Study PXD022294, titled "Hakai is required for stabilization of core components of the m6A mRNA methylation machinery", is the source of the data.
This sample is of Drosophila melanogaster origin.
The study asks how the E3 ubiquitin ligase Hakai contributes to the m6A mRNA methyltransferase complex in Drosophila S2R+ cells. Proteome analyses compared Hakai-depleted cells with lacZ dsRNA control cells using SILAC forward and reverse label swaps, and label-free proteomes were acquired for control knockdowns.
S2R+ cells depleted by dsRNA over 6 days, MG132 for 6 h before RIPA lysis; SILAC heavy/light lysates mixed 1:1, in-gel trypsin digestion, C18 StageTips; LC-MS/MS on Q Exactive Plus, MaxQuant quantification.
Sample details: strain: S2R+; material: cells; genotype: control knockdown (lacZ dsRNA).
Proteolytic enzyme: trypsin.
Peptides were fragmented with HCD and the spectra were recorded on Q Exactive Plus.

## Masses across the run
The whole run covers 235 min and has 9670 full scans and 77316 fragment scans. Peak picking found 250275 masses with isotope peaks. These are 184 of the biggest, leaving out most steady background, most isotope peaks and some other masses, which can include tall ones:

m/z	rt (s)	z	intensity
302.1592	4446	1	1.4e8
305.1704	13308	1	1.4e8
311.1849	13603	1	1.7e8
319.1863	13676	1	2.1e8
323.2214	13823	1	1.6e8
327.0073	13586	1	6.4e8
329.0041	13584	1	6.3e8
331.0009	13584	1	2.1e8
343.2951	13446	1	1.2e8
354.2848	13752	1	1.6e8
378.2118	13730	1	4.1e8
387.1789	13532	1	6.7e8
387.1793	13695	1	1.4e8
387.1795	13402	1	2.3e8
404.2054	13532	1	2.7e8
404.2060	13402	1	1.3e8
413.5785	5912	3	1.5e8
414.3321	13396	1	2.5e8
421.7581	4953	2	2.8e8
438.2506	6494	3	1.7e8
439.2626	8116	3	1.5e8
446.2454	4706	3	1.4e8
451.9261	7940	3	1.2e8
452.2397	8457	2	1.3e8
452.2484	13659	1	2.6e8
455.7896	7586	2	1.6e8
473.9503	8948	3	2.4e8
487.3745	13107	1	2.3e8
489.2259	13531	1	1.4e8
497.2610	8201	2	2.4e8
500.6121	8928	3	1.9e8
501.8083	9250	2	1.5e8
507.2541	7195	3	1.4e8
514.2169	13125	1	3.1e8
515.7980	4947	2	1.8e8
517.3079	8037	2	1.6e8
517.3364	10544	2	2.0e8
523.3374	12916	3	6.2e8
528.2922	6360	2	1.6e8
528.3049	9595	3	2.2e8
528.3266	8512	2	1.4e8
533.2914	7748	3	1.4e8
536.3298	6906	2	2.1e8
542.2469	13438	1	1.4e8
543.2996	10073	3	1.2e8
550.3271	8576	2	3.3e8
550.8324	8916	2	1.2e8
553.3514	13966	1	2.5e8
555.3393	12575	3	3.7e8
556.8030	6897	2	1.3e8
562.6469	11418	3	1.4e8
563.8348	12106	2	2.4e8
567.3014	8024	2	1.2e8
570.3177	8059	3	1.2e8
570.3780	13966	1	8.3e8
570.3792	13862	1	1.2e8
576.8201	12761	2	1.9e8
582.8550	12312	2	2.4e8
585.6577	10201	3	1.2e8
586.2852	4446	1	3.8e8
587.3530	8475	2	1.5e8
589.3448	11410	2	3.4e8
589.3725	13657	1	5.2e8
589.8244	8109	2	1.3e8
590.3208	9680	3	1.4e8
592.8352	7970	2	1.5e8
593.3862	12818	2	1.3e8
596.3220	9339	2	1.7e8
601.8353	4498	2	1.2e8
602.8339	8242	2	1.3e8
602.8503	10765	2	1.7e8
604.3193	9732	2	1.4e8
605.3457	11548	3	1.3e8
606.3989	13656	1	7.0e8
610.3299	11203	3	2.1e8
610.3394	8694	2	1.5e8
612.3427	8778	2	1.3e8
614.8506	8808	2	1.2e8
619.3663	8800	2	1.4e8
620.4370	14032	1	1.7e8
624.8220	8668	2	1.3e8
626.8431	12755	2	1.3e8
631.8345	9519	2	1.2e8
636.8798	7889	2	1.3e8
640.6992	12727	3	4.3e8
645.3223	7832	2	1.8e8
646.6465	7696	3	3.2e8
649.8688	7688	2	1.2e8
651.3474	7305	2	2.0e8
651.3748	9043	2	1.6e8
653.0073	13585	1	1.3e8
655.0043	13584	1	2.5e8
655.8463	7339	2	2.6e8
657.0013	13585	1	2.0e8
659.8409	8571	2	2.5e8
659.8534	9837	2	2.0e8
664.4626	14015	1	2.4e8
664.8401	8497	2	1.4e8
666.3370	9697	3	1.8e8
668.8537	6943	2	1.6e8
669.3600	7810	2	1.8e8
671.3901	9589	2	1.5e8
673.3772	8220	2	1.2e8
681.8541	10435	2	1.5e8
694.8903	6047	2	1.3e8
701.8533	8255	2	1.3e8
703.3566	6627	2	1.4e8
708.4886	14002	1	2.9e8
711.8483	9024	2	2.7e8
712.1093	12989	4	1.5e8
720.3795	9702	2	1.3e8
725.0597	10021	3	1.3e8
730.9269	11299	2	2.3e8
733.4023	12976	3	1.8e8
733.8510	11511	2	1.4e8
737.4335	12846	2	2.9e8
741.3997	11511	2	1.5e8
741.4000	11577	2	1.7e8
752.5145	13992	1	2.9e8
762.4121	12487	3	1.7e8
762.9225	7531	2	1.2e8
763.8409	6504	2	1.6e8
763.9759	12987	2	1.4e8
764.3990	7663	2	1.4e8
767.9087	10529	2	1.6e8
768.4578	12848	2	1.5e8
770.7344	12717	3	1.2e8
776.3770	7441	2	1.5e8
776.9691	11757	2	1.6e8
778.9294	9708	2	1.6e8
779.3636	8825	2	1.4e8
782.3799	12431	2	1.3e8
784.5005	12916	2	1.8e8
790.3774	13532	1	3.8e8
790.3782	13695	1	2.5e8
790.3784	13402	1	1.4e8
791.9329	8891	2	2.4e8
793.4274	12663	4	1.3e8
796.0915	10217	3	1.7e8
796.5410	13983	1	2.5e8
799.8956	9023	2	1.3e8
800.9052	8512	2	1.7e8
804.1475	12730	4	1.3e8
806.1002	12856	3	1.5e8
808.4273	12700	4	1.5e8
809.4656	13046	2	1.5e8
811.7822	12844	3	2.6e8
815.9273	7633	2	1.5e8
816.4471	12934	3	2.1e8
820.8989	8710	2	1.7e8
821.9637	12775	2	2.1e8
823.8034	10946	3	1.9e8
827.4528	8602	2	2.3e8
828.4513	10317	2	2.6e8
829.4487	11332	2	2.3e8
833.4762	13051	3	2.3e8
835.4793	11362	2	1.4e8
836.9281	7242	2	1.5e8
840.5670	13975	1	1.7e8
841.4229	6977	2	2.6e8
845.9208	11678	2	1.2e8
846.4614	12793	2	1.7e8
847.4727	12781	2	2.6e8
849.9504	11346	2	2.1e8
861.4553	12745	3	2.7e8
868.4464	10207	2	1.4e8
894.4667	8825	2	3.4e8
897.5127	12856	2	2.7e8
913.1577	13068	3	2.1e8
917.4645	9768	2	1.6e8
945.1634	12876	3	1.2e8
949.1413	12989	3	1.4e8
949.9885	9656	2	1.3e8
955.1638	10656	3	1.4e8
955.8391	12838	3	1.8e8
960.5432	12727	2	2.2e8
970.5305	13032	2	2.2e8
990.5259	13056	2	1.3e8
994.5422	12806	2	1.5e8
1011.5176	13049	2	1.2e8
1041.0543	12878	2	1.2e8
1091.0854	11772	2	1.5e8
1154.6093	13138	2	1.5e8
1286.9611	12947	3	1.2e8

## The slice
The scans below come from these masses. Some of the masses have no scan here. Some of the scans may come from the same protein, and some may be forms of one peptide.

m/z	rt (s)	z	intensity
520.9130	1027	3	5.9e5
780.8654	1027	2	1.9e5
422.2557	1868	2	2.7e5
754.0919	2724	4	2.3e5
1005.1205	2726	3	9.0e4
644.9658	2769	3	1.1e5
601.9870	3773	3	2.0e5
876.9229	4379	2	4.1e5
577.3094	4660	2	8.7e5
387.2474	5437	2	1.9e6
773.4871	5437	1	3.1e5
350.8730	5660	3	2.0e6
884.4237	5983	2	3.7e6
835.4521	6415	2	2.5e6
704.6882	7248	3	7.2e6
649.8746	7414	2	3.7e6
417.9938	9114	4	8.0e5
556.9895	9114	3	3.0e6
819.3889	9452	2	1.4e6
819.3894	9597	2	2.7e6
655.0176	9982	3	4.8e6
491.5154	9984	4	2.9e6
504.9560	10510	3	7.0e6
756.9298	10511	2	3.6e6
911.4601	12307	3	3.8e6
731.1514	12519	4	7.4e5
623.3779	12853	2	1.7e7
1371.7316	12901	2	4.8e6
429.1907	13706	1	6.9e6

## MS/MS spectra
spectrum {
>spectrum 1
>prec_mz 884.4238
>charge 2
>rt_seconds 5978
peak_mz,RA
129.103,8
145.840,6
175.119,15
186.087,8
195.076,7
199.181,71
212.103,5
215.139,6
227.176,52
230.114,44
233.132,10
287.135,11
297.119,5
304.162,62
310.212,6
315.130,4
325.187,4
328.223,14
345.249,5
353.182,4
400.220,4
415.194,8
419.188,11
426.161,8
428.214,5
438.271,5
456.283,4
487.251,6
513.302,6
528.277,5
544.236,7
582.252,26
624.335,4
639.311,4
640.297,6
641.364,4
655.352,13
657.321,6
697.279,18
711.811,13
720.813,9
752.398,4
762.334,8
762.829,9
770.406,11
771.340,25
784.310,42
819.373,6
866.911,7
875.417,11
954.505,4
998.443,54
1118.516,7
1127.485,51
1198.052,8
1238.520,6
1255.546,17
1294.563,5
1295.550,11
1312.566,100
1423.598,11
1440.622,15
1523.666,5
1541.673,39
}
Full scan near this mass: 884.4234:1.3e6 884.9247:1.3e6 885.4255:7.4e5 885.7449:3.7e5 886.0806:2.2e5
Assigned peaks: 175.119 -> y1 +R, 304.162 -> y2 +E, 419.188 -> y3 +D, 582.252 -> y4 +Y, 697.279 -> y5 +D, 784.310 -> y6 +S, 998.443 -> y8 +LT, 1127.485 -> y9 +E, 1255.546 -> y10 +Q, 1312.566 -> y11 +G, 1440.622 -> y12 +Q, 720.813 -> y12^2, 1541.673 -> y13 +T, 771.340 -> y13^2, 227.176 -> b2 +II, 328.223 -> b3 +T, 456.283 -> b4 +Q, 513.302 -> b5 +G, 641.364 -> b6 +Q, 770.406 -> b7 +E, 287.135 -> y2-17, 1238.520 -> y10-17, 1294.563 -> y11-18, 1295.550 -> y11-17, 1423.598 -> y12-17, 711.811 -> y12-18^2, 1523.666 -> y13-18, 762.334 -> y13-18^2, 762.829 -> y13-17^2, 819.373 -> y14-17^2, 310.212 -> b3-18, 438.271 -> b4-18, 624.335 -> b6-17, 752.398 -> b7-18, 199.181 -> a2, 875.417 -> prec-18^2, 186.087 -> internal QG, 212.103 -> internal TQ-18, 215.139 -> internal IT, 230.114 -> internal TQ, 297.119 -> internal GQE-18, 315.130 -> internal GQE, 400.220 -> internal ITQG, 415.194 -> internal TQGQ, 428.214 -> internal GQEL
Best match: IITQGQELTSDYDER (confident)
Source protein: Ubiquitin carboxyl-terminal hydrolase puf (puf, Q9VC56)

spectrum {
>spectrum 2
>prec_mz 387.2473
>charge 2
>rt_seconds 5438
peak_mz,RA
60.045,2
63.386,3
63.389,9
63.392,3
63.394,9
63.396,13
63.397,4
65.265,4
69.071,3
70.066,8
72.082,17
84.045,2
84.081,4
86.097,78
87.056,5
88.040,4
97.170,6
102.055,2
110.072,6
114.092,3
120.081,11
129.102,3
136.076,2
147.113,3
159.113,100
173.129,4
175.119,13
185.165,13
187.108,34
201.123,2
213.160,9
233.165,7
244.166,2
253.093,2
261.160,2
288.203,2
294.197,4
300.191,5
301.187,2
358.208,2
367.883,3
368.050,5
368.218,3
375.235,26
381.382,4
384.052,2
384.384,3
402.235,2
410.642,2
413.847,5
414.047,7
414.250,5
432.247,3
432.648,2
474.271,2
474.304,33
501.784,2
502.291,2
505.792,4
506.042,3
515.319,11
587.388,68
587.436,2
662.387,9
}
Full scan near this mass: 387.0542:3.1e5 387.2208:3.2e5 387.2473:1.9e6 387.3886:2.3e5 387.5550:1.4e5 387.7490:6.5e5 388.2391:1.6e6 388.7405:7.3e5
Assigned peaks: 175.119 -> y1 +R, 288.203 -> y2 +L, 375.235 -> y3 +S, 474.304 -> y4 +V, 587.388 -> y5 +I, 294.197 -> y5^2, 187.108 -> b2 +SV, 300.191 -> b3 +I, 358.208 -> y3-17, 60.045 -> a1, 159.113 -> a2, 173.129 -> internal SL-28, 185.165 -> internal VI-28, 201.123 -> internal SL, 213.160 -> internal VI, 72.082 -> V immonium, 86.097 -> L/I immonium
Best match: SVIVSLR (confident)
Source protein: Ubiquitin carboxyl-terminal hydrolase puf (puf, Q9VC56)
Probably co-isolated: IFLTGPK (2+, m/z 388.24): 147.113 -> y1, 244.166 -> y2, 261.160 -> b2, 301.187 -> y3, 402.235 -> y4, 515.319 -> y5, 662.387 -> y6

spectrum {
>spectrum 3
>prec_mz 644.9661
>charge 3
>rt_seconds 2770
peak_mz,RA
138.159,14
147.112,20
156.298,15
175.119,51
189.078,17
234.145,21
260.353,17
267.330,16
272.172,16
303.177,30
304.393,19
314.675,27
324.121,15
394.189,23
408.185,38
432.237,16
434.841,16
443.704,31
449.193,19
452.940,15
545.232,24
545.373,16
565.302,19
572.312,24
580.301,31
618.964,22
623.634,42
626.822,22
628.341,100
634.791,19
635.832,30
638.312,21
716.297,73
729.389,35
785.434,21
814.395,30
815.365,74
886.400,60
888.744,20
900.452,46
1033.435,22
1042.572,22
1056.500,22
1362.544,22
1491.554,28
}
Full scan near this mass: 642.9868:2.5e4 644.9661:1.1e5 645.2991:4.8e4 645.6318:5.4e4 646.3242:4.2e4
Assigned peaks: 175.119 -> y1 +R, 628.341 -> y5, 314.675 -> y5^2, 729.389 -> y6 +T, 900.452 -> y8 +GN, 545.232 -> b5, 716.297 -> b7 +GN, 815.365 -> b8 +V, 408.185 -> b8^2, 886.400 -> b9 +A, 443.704 -> b9^2, 1033.435 -> b10 +M[Oxidation], 623.634 -> prec-64^3
Best match: RGESN[Deamidated]GNVAM[Oxidation]GNTPEQVR (fairly confident)
Source protein: Ubiquitin carboxyl-terminal hydrolase puf (puf, Q9VC56)

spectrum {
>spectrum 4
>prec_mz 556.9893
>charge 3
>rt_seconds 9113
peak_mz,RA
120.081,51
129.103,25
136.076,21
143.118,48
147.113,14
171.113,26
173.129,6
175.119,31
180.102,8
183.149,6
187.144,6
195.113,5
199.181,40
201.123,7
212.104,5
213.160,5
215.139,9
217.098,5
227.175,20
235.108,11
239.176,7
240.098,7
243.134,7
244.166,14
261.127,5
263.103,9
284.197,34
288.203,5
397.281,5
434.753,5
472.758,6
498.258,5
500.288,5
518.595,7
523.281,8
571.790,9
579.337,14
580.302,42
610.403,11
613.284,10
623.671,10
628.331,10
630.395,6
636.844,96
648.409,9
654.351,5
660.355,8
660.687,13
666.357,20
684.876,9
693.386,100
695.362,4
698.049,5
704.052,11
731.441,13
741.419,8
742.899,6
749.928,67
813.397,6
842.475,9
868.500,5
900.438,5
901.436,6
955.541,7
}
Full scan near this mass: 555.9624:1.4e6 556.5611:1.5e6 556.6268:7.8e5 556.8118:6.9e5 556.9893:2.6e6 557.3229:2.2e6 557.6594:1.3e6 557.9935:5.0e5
Assigned peaks: 175.119 -> y1 +R, 579.337 -> y4 +TFR, 472.758 -> y7^2 +HLD, 523.281 -> y8^2 +T, 580.302 -> y9^2 +N, 636.844 -> y10^2 +L, 693.386 -> y11^2 +L, 749.928 -> y12^2 +L, 500.288 -> y12^3, 171.113 -> b2 +GL, 284.197 -> b3 +L, 397.281 -> b4 +L, 571.790 -> y9-17^2, 628.331 -> y10-17^2, 684.876 -> y11-17^2, 741.419 -> y12-17^2, 143.118 -> a2, 199.181 -> internal LL-28, 227.175 -> internal LL, 120.081 -> F immonium
Best match: GLLLLNTHLDTFRR (confident)
Source protein: Ubiquitin carboxyl-terminal hydrolase puf (puf, Q9VC56)
Probably co-isolated: LPNSIEISSIDWHR (3+, m/z 556.29): 498.258 -> y3, 613.284 -> y4, 813.397 -> y6, 900.438 -> y7

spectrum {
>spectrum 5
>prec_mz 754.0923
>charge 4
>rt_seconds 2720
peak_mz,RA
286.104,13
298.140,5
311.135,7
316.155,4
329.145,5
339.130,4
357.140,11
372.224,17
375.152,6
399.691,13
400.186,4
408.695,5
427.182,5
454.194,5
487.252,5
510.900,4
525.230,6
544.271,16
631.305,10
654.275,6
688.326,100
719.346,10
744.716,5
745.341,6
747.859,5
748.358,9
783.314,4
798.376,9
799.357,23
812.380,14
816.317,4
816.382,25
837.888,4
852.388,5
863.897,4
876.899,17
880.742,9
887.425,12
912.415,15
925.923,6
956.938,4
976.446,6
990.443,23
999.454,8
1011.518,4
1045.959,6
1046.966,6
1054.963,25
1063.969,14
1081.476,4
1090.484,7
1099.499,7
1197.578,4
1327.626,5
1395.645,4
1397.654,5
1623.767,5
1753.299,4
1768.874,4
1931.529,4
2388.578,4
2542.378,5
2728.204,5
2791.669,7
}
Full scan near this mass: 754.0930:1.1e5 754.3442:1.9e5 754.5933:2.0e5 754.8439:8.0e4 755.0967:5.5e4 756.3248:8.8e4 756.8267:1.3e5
Assigned peaks: 372.224 -> y4, 487.252 -> y5 +D, 544.271 -> y6 +G, 631.305 -> y7 +S, 316.155 -> y7^2, 688.326 -> y8 +G, 816.382 -> y9 +Q, 408.695 -> y9^2, 887.425 -> y10 +A, 375.152 -> b4, 999.454 -> b20^2, 1063.969 -> b21^2 +E, 1099.499 -> b22^2 +A, 798.376 -> y9-18, 799.357 -> y9-17, 399.691 -> y9-18^2, 400.186 -> y9-17^2, 286.104 -> b3-18, 357.140 -> b4-18, 454.194 -> b5-18, 525.230 -> b6-18, 654.275 -> b7-18, 783.314 -> b8-18, 1395.645 -> b13-17, 925.923 -> b19-18^2, 990.443 -> b20-18^2, 1054.963 -> b21-18^2, 1090.484 -> b22-18^2, 298.140 -> internal PAE, 311.135 -> internal EAQ-18, 329.145 -> internal EAQ, 427.182 -> internal PAEE
Best match: ESSAPAEEPKKEEPSGSAGEEAQGSGDGPAK (fairly confident)
Source protein: Ubiquitin carboxyl-terminal hydrolase puf (puf, Q9VC56)

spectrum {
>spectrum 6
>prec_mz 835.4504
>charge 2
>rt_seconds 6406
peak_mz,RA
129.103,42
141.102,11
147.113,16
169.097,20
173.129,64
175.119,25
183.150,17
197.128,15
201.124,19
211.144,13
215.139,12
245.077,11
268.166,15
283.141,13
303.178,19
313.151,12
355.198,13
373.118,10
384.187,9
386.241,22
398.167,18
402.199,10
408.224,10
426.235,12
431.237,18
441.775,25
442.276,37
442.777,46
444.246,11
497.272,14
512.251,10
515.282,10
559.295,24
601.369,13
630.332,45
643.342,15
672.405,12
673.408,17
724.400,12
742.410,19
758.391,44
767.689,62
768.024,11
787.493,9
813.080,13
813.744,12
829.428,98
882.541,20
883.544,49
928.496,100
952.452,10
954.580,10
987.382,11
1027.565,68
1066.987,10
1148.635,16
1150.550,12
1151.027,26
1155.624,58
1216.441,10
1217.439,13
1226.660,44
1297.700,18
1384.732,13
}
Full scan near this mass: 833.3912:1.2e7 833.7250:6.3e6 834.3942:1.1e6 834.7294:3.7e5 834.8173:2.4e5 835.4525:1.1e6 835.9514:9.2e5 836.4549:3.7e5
Assigned peaks: 175.119 -> y1 +R, 303.178 -> y2 +Q, 431.237 -> y3 +Q, 559.295 -> y4 +Q, 630.332 -> y5 +A, 758.391 -> y6 +Q, 829.428 -> y7 +A, 928.496 -> y8 +V, 1027.565 -> y9 +V, 1155.624 -> y10 +Q, 1226.660 -> y11 +A, 1297.700 -> y12 +A, 1384.732 -> y13 +S, 215.139 -> b2 +LT, 444.246 -> b5 +ASA, 515.282 -> b6 +A, 643.342 -> b7 +Q, 742.410 -> b8 +V, 197.128 -> b2-18, 268.166 -> b3-18, 355.198 -> b4-18, 426.235 -> b5-18, 497.272 -> b6-18, 724.400 -> b8-18
Best match: LTASAAQVVAQAQQQR (confident)
Source protein: Ubiquitin carboxyl-terminal hydrolase puf (puf, Q9VC56)

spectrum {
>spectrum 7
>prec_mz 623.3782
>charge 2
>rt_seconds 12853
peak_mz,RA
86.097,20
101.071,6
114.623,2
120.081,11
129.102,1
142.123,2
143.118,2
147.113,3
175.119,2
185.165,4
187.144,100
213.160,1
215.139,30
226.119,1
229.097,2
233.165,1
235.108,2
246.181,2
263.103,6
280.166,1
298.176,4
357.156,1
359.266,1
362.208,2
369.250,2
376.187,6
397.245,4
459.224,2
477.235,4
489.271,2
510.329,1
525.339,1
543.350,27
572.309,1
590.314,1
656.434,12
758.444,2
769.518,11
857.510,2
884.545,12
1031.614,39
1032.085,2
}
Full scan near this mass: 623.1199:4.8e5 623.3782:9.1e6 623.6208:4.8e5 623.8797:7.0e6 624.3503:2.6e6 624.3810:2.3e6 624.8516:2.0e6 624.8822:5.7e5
Assigned peaks: 147.113 -> y1 +K, 246.181 -> y2 +V, 359.266 -> y3 +L, 543.350 -> y5 +PS, 656.434 -> y6 +L, 769.518 -> y7 +I, 884.545 -> y8 +D, 1031.614 -> y9 +F, 215.139 -> b2 +TI, 362.208 -> b3 +F, 477.235 -> b4 +D, 590.314 -> b5 +I, 129.102 -> y1-18, 525.339 -> y5-18, 459.224 -> b4-18, 572.309 -> b5-18, 187.144 -> a2, 185.165 -> internal LV-28, 213.160 -> internal LV, 235.108 -> internal FD-28, 263.103 -> internal FD, 280.166 -> internal LPS-18, 298.176 -> internal LPS, 376.187 -> internal IFD, 397.245 -> internal PSLV, 489.271 -> internal IFDI, 86.097 -> L/I immonium, 120.081 -> F immonium
Best match: TIFDILPSLVK (confident)
Source protein: Ubiquitin carboxyl-terminal hydrolase puf (puf, Q9VC56)

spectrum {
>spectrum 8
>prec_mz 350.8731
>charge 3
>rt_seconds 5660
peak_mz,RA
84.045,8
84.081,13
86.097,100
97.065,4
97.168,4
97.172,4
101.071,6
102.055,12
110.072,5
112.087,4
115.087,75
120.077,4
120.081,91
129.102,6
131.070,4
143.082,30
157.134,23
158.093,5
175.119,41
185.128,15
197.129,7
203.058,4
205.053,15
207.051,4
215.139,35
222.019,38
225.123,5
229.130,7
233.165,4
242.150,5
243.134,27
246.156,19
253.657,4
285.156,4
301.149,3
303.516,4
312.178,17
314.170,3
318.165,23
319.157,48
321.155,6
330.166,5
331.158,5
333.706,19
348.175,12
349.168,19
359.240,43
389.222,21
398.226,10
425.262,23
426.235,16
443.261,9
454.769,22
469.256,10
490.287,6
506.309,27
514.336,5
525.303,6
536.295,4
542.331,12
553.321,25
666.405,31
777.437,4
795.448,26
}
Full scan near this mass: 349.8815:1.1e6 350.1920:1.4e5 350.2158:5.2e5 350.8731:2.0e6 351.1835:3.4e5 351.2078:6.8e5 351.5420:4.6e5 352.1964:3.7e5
Assigned peaks: 175.119 -> y1 +R, 312.178 -> y2 +H, 425.262 -> y3 +L, 553.321 -> y4 +Q, 666.405 -> y5 +L, 333.706 -> y5^2, 795.448 -> y6 +E, 398.226 -> y6^2, 454.769 -> y7^2 +L, 303.516 -> y7^3, 490.287 -> y8^2 +A, 143.082 -> b2 +AA, 158.093 -> y1-17, 536.295 -> y4-17, 777.437 -> y6-18, 389.222 -> y6-18^2, 115.087 -> a2, 157.134 -> internal AL-28, 185.128 -> internal AL, 215.139 -> internal LE-28, 225.123 -> internal LE-18, 242.150 -> internal LQ, 243.134 -> internal LE, 314.170 -> internal ALE, 84.045 -> E-18 immonium, 86.097 -> L/I immonium, 101.071 -> Q immonium, 102.055 -> E immonium, 110.072 -> H immonium, 112.087 -> R-17 immonium
Best match: AALELQLHR (confident)
Source protein: Ubiquitin carboxyl-terminal hydrolase puf (puf, Q9VC56)
Probably co-isolated: KLSNVFLAR (3+, m/z 349.88): 246.156 -> y2, 359.240 -> y3, 443.261 -> b4, 506.309 -> y4, 542.331 -> b5

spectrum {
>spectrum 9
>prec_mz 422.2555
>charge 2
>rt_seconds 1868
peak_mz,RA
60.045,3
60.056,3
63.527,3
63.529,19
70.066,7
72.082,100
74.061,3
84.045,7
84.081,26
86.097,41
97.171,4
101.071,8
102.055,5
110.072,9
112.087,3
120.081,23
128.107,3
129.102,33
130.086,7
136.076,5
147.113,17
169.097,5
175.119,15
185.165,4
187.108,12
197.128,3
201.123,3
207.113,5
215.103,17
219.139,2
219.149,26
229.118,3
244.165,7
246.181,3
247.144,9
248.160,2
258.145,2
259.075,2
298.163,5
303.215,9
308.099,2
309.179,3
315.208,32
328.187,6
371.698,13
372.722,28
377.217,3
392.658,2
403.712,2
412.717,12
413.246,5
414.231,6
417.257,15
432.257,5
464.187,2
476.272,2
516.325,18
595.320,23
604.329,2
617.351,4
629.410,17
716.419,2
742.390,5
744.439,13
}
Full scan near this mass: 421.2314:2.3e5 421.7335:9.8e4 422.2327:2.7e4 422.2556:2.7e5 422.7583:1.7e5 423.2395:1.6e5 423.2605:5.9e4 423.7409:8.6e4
Assigned peaks: 175.119 -> y1 +R, 303.215 -> y2 +K, 417.257 -> y3 +N, 516.325 -> y4 +V, 629.410 -> y5 +L, 315.208 -> y5^2, 744.439 -> y6 +D, 372.722 -> y6^2, 215.103 -> b2 +VD, 328.187 -> b3 +L, 187.108 -> a2, 201.123 -> internal DL-28, 229.118 -> internal DL, 72.082 -> V immonium, 84.081 -> K-17 immonium, 86.097 -> L/I immonium, 112.087 -> R-17 immonium
Best match: VDLVNKR (confident)
Source protein: Ubiquitin carboxyl-terminal hydrolase puf (puf, Q9VC56)

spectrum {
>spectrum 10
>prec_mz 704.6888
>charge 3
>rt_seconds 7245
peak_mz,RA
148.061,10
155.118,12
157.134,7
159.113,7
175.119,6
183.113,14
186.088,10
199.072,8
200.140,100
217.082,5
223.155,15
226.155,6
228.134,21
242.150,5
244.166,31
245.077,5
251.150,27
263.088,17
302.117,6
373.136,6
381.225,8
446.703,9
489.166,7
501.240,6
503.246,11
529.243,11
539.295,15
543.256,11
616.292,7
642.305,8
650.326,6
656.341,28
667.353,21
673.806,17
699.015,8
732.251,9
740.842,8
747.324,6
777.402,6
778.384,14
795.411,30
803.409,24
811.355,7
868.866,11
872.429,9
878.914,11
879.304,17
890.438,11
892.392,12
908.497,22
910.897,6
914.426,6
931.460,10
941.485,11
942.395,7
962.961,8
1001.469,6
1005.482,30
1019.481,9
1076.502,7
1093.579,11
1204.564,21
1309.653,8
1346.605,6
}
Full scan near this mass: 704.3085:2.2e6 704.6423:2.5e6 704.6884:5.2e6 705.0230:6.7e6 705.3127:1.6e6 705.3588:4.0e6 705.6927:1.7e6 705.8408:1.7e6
Assigned peaks: 244.166 -> y2 +PK, 381.225 -> y3 +H, 539.295 -> y5 +SA, 667.353 -> y6 +Q, 795.411 -> y7 +Q, 908.497 -> y8 +L, 1093.579 -> y10 +GQ, 1309.653 -> y12 +SE, 931.460 -> y16^2, 251.150 -> b2 +HL, 543.256 -> b4 +YE, 656.341 -> b5 +I, 803.409 -> b6 +F, 890.438 -> b7 +S, 1019.481 -> b8 +E, 1076.502 -> b9 +G, 1204.564 -> b10 +Q, 226.155 -> y2-18, 650.326 -> y6-17, 777.402 -> y7-18, 778.384 -> y7-17, 872.429 -> b7-18, 1001.469 -> b8-18, 501.240 -> b8-18^2, 223.155 -> a2, 699.015 -> prec-17^3, 186.088 -> internal GQ, 199.072 -> internal SE-18, 217.082 -> internal SE, 242.150 -> internal QL
Best match: HLYEIFSEGQLQQSAHPK (confident)
Source protein: Ubiquitin carboxyl-terminal hydrolase puf (puf, Q9VC56)

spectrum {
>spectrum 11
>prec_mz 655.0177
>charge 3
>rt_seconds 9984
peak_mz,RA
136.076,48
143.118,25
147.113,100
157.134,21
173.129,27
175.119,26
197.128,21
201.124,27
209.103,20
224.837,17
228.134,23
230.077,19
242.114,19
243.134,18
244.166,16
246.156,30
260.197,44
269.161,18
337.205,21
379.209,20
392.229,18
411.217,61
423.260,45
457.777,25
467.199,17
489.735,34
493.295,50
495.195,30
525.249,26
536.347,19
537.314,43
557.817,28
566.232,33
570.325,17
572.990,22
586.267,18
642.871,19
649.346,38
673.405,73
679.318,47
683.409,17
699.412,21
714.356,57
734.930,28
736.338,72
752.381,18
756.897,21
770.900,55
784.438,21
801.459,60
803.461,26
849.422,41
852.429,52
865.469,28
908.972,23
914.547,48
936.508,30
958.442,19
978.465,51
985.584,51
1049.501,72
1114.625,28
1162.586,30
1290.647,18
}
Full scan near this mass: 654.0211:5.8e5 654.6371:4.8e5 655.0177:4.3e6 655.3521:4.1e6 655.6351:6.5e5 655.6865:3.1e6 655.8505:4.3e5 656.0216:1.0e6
Assigned peaks: 147.113 -> y1 +K, 260.197 -> y2 +L, 423.260 -> y3 +Y, 536.347 -> y4 +L, 673.405 -> y5 +H, 337.205 -> y5^2, 801.459 -> y6 +Q, 914.547 -> y7 +L, 457.777 -> y7^2, 985.584 -> y8 +A, 493.295 -> y8^2, 1114.625 -> y9 +E, 557.817 -> y9^2, 642.871 -> y11^2 +GI, 699.412 -> y12^2 +L, 734.930 -> y13^2 +A, 803.461 -> y14^2 +H, 230.077 -> b3 +GGD, 495.195 -> b5 +QH, 566.232 -> b6 +A, 679.318 -> b7 +L, 736.338 -> b8 +G, 849.422 -> b9 +I, 978.465 -> b10 +E, 489.735 -> b10^2, 1049.501 -> b11 +A, 525.249 -> b11^2, 1162.586 -> b12 +L, 1290.647 -> b13 +Q, 714.356 -> b14^2 +H, 770.900 -> b15^2 +L, 852.429 -> b16^2 +Y, 908.972 -> b17^2 +L, 784.438 -> y6-17, 467.199 -> a5, 649.346 -> prec-17^3, 209.103 -> internal HA, 243.134 -> internal IE, 379.209 -> internal LQH, 136.076 -> Y immonium
Best match: GGDQHALGIEALQHLYLK (confident)
Source protein: Ubiquitin carboxyl-terminal hydrolase puf (puf, Q9VC56)

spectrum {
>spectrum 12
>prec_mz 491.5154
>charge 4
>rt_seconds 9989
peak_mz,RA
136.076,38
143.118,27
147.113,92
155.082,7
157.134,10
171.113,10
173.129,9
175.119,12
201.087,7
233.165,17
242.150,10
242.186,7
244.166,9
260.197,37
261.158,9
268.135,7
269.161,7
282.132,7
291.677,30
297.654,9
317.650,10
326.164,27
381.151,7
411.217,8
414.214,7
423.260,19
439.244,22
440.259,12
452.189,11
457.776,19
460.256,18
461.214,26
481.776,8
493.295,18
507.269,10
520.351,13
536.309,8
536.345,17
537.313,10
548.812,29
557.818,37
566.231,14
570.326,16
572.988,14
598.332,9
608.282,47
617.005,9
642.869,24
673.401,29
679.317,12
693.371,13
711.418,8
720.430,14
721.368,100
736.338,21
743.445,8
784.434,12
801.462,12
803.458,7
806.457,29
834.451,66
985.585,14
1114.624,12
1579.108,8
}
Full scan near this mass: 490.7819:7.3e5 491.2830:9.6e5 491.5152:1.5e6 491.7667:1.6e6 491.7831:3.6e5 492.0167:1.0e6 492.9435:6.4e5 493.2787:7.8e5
Same neutral mass as scan 11, at another charge and at about the same time. Recurring here: scan 11's y6, y7^2, y8, y8^2, y9, y9^2, y11^2 and y14^2.
Assigned peaks: 147.113 -> y1 +K, 260.197 -> y2 +L, 423.260 -> y3 +Y, 536.345 -> y4 +L, 673.401 -> y5 +H, 801.462 -> y6 +Q, 457.776 -> y7^2 +L, 985.585 -> y8 +A, 493.295 -> y8^2, 1114.624 -> y9 +E, 557.818 -> y9^2, 642.869 -> y11^2 +GI, 803.458 -> y14^2 +HAL, 617.005 -> y16^3 +DQ, 566.231 -> b6, 679.317 -> b7 +L, 736.338 -> b8 +G, 242.186 -> y2-18, 784.434 -> y6-17, 548.812 -> y9-18^2, 242.150 -> internal ALG, 381.151 -> internal DQH, 414.214 -> internal HLY, 452.189 -> internal DQHA, 136.076 -> Y immonium
Best match: GGDQHALGIEALQHLYLK (confident)
Source protein: Ubiquitin carboxyl-terminal hydrolase puf (puf, Q9VC56)

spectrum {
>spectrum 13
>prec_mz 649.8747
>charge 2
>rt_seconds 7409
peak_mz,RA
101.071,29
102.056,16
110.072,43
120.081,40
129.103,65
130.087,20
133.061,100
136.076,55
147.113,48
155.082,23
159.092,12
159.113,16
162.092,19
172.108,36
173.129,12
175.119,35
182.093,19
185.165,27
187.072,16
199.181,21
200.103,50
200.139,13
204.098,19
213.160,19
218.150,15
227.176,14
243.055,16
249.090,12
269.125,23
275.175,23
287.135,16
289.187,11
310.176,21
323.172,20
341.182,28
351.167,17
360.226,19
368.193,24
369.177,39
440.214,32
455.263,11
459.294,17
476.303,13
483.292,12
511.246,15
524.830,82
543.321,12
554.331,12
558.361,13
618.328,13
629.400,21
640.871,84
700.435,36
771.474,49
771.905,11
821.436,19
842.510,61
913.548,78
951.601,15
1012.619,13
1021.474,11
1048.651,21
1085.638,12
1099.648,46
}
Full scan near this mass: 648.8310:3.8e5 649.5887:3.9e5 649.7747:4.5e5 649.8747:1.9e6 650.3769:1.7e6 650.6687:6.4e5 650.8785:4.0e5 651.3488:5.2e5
Assigned peaks: 147.113 -> y1 +K, 218.150 -> y2 +A, 289.187 -> y3 +A, 360.226 -> y4 +A, 459.294 -> y5 +V, 558.361 -> y6 +V, 629.400 -> y7 +A, 700.435 -> y8 +A, 771.474 -> y9 +A, 842.510 -> y10 +A, 913.548 -> y11 +A, 1012.619 -> y12 +V, 1099.648 -> y13 +S, 200.103 -> b2 +QA, 287.135 -> b3 +S, 129.103 -> y1-18, 130.087 -> y1-17, 200.139 -> y2-18, 182.093 -> b2-18, 269.125 -> b3-18, 368.193 -> b4-18, 369.177 -> b4-17, 440.214 -> b5-17, 101.071 -> a1, 172.108 -> a2, 640.871 -> prec-18^2
Best match: QASVAAAAAVVAAAK (confident)
Source protein: Ubiquitin carboxyl-terminal hydrolase puf (puf, Q9VC56)

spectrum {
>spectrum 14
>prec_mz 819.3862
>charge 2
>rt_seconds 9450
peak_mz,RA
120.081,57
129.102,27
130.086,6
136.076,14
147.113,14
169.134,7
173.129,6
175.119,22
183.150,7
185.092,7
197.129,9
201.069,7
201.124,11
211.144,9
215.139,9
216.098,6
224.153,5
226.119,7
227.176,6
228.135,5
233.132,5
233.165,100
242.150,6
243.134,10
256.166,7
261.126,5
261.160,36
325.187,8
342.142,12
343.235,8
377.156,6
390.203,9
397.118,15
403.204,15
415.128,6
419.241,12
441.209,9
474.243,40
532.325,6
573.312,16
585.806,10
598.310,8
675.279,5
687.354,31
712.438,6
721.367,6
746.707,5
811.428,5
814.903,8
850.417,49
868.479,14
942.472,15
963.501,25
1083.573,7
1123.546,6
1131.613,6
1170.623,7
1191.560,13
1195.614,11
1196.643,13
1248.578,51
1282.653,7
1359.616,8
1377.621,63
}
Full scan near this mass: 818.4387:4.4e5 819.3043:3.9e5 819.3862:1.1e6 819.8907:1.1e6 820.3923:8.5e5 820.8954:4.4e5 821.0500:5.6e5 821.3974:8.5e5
Assigned peaks: 175.119 -> y1 +R, 403.204 -> y3 +NN, 474.243 -> y4 +A, 573.312 -> y5 +V, 687.354 -> y6 +N, 850.417 -> y7 +Y, 963.501 -> y8 +L, 1191.560 -> y9 +C[Nethylmaleimide], 1248.578 -> y10 +G, 1377.621 -> y11 +E, 261.160 -> b2 +FI, 390.203 -> b3 +E, 675.279 -> b5 +GC[Nethylmaleimide], 1359.616 -> y11-18, 233.165 -> a2, 215.139 -> internal IE-28, 243.134 -> internal IE, 397.118 -> internal EGC[Nethylmaleimide]-18, 415.128 -> internal EGC[Nethylmaleimide], 120.081 -> F immonium, 136.076 -> Y immonium
Best match: FIEGC[Nethylmaleimide]LYNVANNR (fairly confident)
Source protein: Ubiquitin carboxyl-terminal hydrolase puf (puf, Q9VC56)

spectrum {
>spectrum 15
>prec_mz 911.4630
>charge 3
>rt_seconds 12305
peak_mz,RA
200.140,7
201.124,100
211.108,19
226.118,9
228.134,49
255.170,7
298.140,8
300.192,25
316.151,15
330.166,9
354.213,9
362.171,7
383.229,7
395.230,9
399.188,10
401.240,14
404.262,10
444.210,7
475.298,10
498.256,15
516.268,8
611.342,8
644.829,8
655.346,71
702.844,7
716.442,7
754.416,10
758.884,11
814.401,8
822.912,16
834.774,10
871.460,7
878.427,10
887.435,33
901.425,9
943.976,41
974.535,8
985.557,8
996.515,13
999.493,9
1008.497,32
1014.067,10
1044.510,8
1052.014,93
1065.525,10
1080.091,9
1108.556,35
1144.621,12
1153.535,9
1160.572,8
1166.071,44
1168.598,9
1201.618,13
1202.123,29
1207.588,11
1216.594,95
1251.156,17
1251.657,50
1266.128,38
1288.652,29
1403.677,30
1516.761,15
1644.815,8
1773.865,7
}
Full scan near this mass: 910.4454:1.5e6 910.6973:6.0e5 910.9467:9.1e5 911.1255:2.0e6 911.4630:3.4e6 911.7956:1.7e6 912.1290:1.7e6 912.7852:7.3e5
Assigned peaks: 404.262 -> y3 +TKR, 475.298 -> y4 +A, 716.442 -> y6 +QL, 974.535 -> y8 +EE, 1288.652 -> y12, 644.829 -> y12^2, 1403.677 -> y13 +D, 1516.761 -> y14 +L, 758.884 -> y14^2, 1644.815 -> y15 +Q, 822.912 -> y15^2, 1773.865 -> y16 +E, 887.435 -> y16^2, 943.976 -> y17^2 +L, 1008.497 -> y18^2 +E, 1052.014 -> y19^2 +S, 1108.556 -> y20^2 +L, 1166.071 -> y21^2 +D, 1216.594 -> y22^2 +T, 1266.128 -> y23^2 +V, 201.124 -> b2 +SL, 300.192 -> b3 +V, 401.240 -> b4 +T, 516.268 -> b5 +D, 814.401 -> y15-17^2, 878.427 -> y16-18^2, 999.493 -> y18-18^2, 1207.588 -> y22-18^2, 383.229 -> b4-18, 498.256 -> b5-18, 611.342 -> b6-18, 298.140 -> internal VTD-18, 316.151 -> internal VTD, 330.166 -> internal TDL
Best match: SLVTDLSELEQLDAGGEEEQLATKR isolated at M+1 (confident)
Source protein: Ubiquitin carboxyl-terminal hydrolase puf (puf, Q9VC56)

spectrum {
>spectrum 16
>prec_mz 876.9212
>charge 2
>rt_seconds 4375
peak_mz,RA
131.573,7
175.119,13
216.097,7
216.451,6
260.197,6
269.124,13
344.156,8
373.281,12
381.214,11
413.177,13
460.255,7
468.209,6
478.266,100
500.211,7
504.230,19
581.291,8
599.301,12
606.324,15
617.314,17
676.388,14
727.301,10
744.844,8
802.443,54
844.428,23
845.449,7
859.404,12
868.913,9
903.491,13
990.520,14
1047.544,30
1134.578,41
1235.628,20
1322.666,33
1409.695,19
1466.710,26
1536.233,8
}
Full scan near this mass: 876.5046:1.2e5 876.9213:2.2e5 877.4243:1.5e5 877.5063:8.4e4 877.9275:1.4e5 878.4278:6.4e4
Assigned peaks: 381.214 -> y3 +SFK, 478.266 -> y4 +P, 606.324 -> y5 +Q, 802.443 -> y7 +PV, 903.491 -> y8 +T, 990.520 -> y9 +S, 1047.544 -> y10 +G, 1134.578 -> y11 +S, 1235.628 -> y12 +T, 1322.666 -> y13 +S, 1409.695 -> y14 +S, 1466.710 -> y15 +G, 344.156 -> b4, 460.255 -> y4-18, 269.124 -> b3-18, 413.177 -> b5-18, 500.211 -> b6-18, 216.097 -> internal SQ
Best match: ASQGSSTSGSTPVQPSFK (confident)
Source protein: Ubiquitin carboxyl-terminal hydrolase puf (puf, Q9VC56)

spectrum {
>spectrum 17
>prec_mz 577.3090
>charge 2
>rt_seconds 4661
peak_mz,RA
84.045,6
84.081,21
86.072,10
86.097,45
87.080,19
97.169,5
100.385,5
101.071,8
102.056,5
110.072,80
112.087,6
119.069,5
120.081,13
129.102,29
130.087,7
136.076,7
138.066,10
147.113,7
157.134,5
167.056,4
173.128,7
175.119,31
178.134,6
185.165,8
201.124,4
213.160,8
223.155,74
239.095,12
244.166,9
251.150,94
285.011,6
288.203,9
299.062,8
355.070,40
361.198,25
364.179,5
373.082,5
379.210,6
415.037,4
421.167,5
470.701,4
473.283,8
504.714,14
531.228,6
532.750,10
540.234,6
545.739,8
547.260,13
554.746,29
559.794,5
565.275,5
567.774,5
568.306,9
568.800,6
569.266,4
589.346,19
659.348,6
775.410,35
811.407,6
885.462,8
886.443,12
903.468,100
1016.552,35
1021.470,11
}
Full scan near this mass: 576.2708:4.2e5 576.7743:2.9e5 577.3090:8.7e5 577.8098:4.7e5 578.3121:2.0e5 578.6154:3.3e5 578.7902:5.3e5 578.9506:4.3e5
Assigned peaks: 175.119 -> y1 +R, 288.203 -> y2 +I, 589.346 -> y5 +GPF, 775.410 -> y7 +GE, 903.468 -> y8 +Q, 1016.552 -> y9 +L, 251.150 -> b2 +HL, 379.210 -> b3 +Q, 565.275 -> b5 +GE, 885.462 -> y8-18, 886.443 -> y8-17, 361.198 -> b3-18, 547.260 -> b5-18, 223.155 -> a2, 568.306 -> prec-18^2, 568.800 -> prec-17^2, 84.045 -> E-18 immonium, 86.097 -> L/I immonium, 101.071 -> Q immonium, 102.056 -> E immonium, 110.072 -> H immonium, 112.087 -> R-17 immonium, 120.081 -> F immonium
Best match: HLQGEGPFIR (confident)
Source protein: Ubiquitin carboxyl-terminal hydrolase puf (puf, Q9VC56)

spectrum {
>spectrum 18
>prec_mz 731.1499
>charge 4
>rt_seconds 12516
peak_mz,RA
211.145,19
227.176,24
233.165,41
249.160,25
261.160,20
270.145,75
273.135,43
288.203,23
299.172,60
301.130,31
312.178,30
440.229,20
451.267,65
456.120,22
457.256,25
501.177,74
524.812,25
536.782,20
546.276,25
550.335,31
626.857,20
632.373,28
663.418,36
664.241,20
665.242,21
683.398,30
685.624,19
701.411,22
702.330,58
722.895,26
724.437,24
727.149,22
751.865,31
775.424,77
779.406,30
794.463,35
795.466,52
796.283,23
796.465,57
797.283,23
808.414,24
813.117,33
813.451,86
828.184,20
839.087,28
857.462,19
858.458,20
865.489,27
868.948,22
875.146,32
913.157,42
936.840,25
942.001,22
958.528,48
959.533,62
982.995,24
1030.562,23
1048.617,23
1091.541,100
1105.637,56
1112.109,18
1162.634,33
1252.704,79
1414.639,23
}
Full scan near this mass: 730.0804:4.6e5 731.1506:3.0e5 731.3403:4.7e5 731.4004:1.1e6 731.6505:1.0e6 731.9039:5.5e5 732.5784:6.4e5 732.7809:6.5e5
Assigned peaks: 724.437 -> y6, 1048.617 -> y9 +PNL, 524.812 -> y9^2, 1105.637 -> y10 +G, 1252.704 -> y11 +F, 626.857 -> y11^2, 683.398 -> y12^2 +L, 865.489 -> y15^2 +VQH, 1112.109 -> y19^2, 1162.634 -> y20^2 +T, 775.424 -> y20^3, 813.117 -> y21^3 +L, 875.146 -> y22^3 +W, 913.157 -> y23^3 +N, 936.840 -> y24^3 +A, 299.172 -> b3 +IAN, 813.451 -> y21^3 13C
Best match: IANWLTENHIVQHLFGPNLHVEIVK (confident)
Source protein: Ubiquitin carboxyl-terminal hydrolase puf (puf, Q9VC56)

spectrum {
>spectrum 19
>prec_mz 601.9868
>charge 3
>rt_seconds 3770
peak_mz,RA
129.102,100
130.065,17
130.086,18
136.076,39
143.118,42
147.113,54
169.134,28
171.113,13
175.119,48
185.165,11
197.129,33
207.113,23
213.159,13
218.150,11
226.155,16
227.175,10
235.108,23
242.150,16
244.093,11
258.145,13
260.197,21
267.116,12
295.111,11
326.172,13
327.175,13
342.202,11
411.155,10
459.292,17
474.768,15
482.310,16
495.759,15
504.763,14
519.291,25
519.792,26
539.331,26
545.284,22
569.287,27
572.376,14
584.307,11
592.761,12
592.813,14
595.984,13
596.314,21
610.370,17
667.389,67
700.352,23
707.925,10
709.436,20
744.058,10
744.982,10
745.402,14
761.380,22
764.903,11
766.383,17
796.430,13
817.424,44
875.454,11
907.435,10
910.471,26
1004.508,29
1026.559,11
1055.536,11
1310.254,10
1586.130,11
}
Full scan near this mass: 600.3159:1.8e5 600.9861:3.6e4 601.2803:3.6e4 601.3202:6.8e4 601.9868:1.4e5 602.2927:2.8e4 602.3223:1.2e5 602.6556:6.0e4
Assigned peaks: 175.119 -> y1 +R, 482.310 -> y4 +PPL, 539.331 -> y5 +G, 610.370 -> y6 +A, 667.389 -> y7 +G, 796.430 -> y8 +E, 910.471 -> y9 +N, 519.792 -> y10^2 +K, 745.402 -> y14^2, 817.424 -> y16^2 +GS, 545.284 -> y16^3, 171.113 -> b2 +GI, 766.383 -> b8, 504.763 -> b10^2 +KN, 569.287 -> b11^2 +E, 495.759 -> b10-18^2, 143.118 -> a2, 595.984 -> prec-18^3, 596.314 -> prec-17^3, 258.145 -> internal IGS
Best match: GIGSHSNLKNEGAGPPLR (confident)
Source protein: Ubiquitin carboxyl-terminal hydrolase puf (puf, Q9VC56)

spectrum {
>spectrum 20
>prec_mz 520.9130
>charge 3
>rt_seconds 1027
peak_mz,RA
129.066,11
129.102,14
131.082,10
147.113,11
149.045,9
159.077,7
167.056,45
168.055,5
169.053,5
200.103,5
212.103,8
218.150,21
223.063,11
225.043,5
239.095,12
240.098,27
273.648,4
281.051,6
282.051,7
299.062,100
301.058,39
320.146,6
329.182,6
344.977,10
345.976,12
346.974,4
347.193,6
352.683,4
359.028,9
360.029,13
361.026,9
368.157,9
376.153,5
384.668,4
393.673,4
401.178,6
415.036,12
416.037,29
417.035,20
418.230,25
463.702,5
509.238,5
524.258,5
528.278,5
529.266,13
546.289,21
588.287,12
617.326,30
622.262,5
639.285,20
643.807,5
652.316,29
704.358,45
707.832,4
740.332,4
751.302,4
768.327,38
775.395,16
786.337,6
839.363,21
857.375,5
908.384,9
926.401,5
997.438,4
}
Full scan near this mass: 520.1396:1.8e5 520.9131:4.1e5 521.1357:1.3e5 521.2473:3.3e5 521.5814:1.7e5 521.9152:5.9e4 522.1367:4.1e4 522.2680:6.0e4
Assigned peaks: 147.113 -> y1 +K, 218.150 -> y2 +A, 347.193 -> y3 +E, 418.230 -> y4 +A, 546.289 -> y5 +Q, 273.648 -> y5^2, 617.326 -> y6 +A, 704.358 -> y7 +S, 352.683 -> y7^2, 775.395 -> y8 +A, 588.287 -> y11^2 +RDE, 652.316 -> y12^2 +Q, 786.337 -> b6, 393.673 -> b6^2, 857.375 -> b7 +A, 129.102 -> y1-18, 329.182 -> y3-18, 528.278 -> y5-18, 529.266 -> y5-17, 643.807 -> y12-17^2, 707.832 -> y13-17^2, 240.098 -> b2-18, 368.157 -> b3-18, 524.258 -> b4-18, 639.285 -> b5-18, 320.146 -> b5-18^2, 768.327 -> b6-18, 384.668 -> b6-18^2, 839.363 -> b7-18, 926.401 -> b8-18, 463.702 -> b8-18^2, 997.438 -> b9-18, 131.082 -> internal AS-28, 159.077 -> internal AS, 200.103 -> internal AQ, 401.178 -> internal RDE
Best match: EQQRDEASAQAEAK (confident)
Source protein: Ubiquitin carboxyl-terminal hydrolase puf (puf, Q9VC56)

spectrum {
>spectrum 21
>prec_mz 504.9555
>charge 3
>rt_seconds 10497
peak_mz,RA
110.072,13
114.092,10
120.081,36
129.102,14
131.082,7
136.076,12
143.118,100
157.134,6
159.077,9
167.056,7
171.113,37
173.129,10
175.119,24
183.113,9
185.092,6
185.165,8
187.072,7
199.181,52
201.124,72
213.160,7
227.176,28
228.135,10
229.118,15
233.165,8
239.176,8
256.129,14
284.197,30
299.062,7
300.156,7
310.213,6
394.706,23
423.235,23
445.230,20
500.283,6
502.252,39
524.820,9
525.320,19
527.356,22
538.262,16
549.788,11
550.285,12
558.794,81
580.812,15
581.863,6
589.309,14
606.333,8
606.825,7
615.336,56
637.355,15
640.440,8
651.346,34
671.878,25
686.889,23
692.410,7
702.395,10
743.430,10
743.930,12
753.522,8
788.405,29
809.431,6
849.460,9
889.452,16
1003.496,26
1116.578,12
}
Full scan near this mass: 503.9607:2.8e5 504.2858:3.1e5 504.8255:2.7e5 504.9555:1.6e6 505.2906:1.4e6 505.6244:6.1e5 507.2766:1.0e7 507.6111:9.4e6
Relative to scan 4, the neutral mass is about 156.10 Da lighter. The peaks in common include that scan's b2, b3 and y1. Shifted by that mass, divided by the ion's charge: scan 4's y4 to 423.235 (y3 here), y7^2 to 394.706 (y6^2 here), y8^2 to 445.230 (y7^2 here), y9^2 to 502.252 (y8^2 here), y10^2 to 558.794 (y9^2 here).
Assigned peaks: 175.119 -> y1 +R, 423.235 -> y3 +TF, 538.262 -> y4 +D, 651.346 -> y5 +L, 788.405 -> y6 +H, 394.706 -> y6^2, 889.452 -> y7 +T, 445.230 -> y7^2, 1003.496 -> y8 +N, 502.252 -> y8^2, 1116.578 -> y9 +L, 558.794 -> y9^2, 615.336 -> y10^2 +L, 671.878 -> y11^2 +L, 171.113 -> b2 +GL, 284.197 -> b3 +L, 549.788 -> y9-18^2, 550.285 -> y9-17^2, 606.333 -> y10-18^2, 606.825 -> y10-17^2, 143.118 -> a2, 199.181 -> internal LL-28, 201.124 -> internal LD-28, 227.176 -> internal LL, 228.135 -> internal LN, 229.118 -> internal LD, 110.072 -> H immonium, 120.081 -> F immonium
Best match: GLLLLNTHLDTFR (confident)
Source protein: Ubiquitin carboxyl-terminal hydrolase puf (puf, Q9VC56)

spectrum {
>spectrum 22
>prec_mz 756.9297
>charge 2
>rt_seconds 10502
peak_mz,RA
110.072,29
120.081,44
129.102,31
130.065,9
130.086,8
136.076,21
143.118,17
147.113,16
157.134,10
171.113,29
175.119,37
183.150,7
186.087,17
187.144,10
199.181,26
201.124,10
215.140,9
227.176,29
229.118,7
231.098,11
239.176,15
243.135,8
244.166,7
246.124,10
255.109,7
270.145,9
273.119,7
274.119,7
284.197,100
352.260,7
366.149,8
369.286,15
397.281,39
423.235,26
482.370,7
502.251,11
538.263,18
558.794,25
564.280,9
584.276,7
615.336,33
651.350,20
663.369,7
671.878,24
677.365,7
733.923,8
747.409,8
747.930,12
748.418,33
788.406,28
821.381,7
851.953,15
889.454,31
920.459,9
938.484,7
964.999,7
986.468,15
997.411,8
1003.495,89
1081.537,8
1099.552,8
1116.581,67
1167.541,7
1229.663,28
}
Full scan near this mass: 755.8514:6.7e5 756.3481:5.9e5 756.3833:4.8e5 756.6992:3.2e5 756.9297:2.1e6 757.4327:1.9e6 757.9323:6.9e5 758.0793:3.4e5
The same neutral mass as scan 21, in a different charge state and at about the same time. The peaks in common include that scan's y6, y7, y8, y8^2, y9, y9^2, y10^2 and y11^2.
Assigned peaks: 175.119 -> y1 +R, 423.235 -> y3 +TF, 538.263 -> y4 +D, 651.350 -> y5 +L, 788.406 -> y6 +H, 889.454 -> y7 +T, 1003.495 -> y8 +N, 502.251 -> y8^2, 1116.581 -> y9 +L, 558.794 -> y9^2, 1229.663 -> y10 +L, 615.336 -> y10^2, 671.878 -> y11^2 +L, 171.113 -> b2 +GL, 284.197 -> b3 +L, 397.281 -> b4 +L, 986.468 -> y8-17, 1099.552 -> y9-17, 663.369 -> y11-17^2, 143.118 -> a2, 369.286 -> a4, 747.930 -> prec-18^2, 748.418 -> prec-17^2, 199.181 -> internal LL-28, 201.124 -> internal LD-28, 227.176 -> internal LL, 229.118 -> internal LD, 110.072 -> H immonium, 120.081 -> F immonium
Best match: GLLLLNTHLDTFR (confident)
Source protein: Ubiquitin carboxyl-terminal hydrolase puf (puf, Q9VC56)

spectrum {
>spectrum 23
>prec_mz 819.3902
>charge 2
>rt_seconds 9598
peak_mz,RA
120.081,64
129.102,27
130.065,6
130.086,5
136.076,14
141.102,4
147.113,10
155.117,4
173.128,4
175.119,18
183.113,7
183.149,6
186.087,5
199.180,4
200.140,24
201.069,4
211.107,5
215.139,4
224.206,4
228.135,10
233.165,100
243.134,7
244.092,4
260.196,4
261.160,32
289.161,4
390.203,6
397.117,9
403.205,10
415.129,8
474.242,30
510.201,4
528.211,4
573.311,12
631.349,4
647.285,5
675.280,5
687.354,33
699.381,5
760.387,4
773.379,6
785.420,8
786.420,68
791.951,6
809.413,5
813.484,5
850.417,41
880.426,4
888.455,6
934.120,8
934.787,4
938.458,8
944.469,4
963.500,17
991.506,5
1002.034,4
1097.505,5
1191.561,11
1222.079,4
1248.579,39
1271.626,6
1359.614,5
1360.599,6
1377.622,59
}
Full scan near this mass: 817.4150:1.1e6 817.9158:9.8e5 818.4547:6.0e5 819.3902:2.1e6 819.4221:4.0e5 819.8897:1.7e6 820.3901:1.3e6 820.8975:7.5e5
The same precursor as scan 14, but 2 min later. The peaks in common include scan 14's y4, y5, y6, y7, y8, y9, y10 and y11.
Assigned peaks: 175.119 -> y1 +R, 289.161 -> y2 +N, 403.205 -> y3 +N, 474.242 -> y4 +A, 573.311 -> y5 +V, 687.354 -> y6 +N, 850.417 -> y7 +Y, 963.500 -> y8 +L, 1191.561 -> y9 +C[Nethylmaleimide], 1248.579 -> y10 +G, 1377.622 -> y11 +E, 261.160 -> b2 +FI, 390.203 -> b3 +E, 675.280 -> b5 +GC[Nethylmaleimide], 1359.614 -> y11-18, 1360.599 -> y11-17, 233.165 -> a2, 647.285 -> a5, 186.087 -> internal AN, 215.139 -> internal IE-28, 243.134 -> internal IE, 397.117 -> internal EGC[Nethylmaleimide]-18, 415.129 -> internal EGC[Nethylmaleimide], 528.211 -> internal IEGC[Nethylmaleimide], 120.081 -> F immonium, 136.076 -> Y immonium
Best match: FIEGC[Nethylmaleimide]LYNVANNR (confident)
Source protein: Ubiquitin carboxyl-terminal hydrolase puf (puf, Q9VC56)

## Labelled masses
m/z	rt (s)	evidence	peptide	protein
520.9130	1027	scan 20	EQQRDEASAQAEAK	puf
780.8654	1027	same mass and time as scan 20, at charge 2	EQQRDEASAQAEAK	puf
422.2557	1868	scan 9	VDLVNKR	puf
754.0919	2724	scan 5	ESSAPAEEPKKEEPSGSAGEEAQGSGDGPAK	puf
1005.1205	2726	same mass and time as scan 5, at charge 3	ESSAPAEEPKKEEPSGSAGEEAQGSGDGPAK	puf
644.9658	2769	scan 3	RGESN[Deamidated]GNVAM[Oxidation]GNTPEQVR	puf
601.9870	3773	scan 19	GIGSHSNLKNEGAGPPLR	puf
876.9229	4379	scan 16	ASQGSSTSGSTPVQPSFK	puf
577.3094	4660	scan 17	HLQGEGPFIR	puf
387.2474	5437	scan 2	SVIVSLR	puf
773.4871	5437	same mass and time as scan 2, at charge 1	SVIVSLR	puf
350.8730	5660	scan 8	AALELQLHR	puf
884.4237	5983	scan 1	IITQGQELTSDYDER	puf
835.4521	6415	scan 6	LTASAAQVVAQAQQQR	puf
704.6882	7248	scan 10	HLYEIFSEGQLQQSAHPK	puf
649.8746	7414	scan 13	QASVAAAAAVVAAAK	puf
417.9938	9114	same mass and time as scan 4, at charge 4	GLLLLNTHLDTFRR	puf
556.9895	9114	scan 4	GLLLLNTHLDTFRR	puf
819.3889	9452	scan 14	FIEGC[Nethylmaleimide]LYNVANNR	puf
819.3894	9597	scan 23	FIEGC[Nethylmaleimide]LYNVANNR	puf
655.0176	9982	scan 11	GGDQHALGIEALQHLYLK	puf
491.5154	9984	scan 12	GGDQHALGIEALQHLYLK	puf
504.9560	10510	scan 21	GLLLLNTHLDTFR	puf
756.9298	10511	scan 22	GLLLLNTHLDTFR	puf
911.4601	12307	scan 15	SLVTDLSELEQLDAGGEEEQLATKR isolated at M+1	puf
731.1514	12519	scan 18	IANWLTENHIVQHLFGPNLHVEIVK	puf
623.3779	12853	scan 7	TIFDILPSLVK	puf
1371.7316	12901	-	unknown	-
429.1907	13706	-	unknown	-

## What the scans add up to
- Scans 1, 2, 3, 4, 5, 6, 7, 8, 9, 10, 11, 12, 13, 14, 15, 16, 17, 18, 19, 20, 21, 22 and 23: 20 peptides of Ubiquitin carboxyl-terminal hydrolase puf (puf, Q9VC56). These scans cover residues 90-150, 391-415, 450-460, 595-601, 619-627, 702-711, 825-839, 863-880, 932-951, 1077-1094, 1210-1223, 1238-1255, 1311-1325, 1433-1457, 1493-1510 and 1632-1649 of its 3912 residues.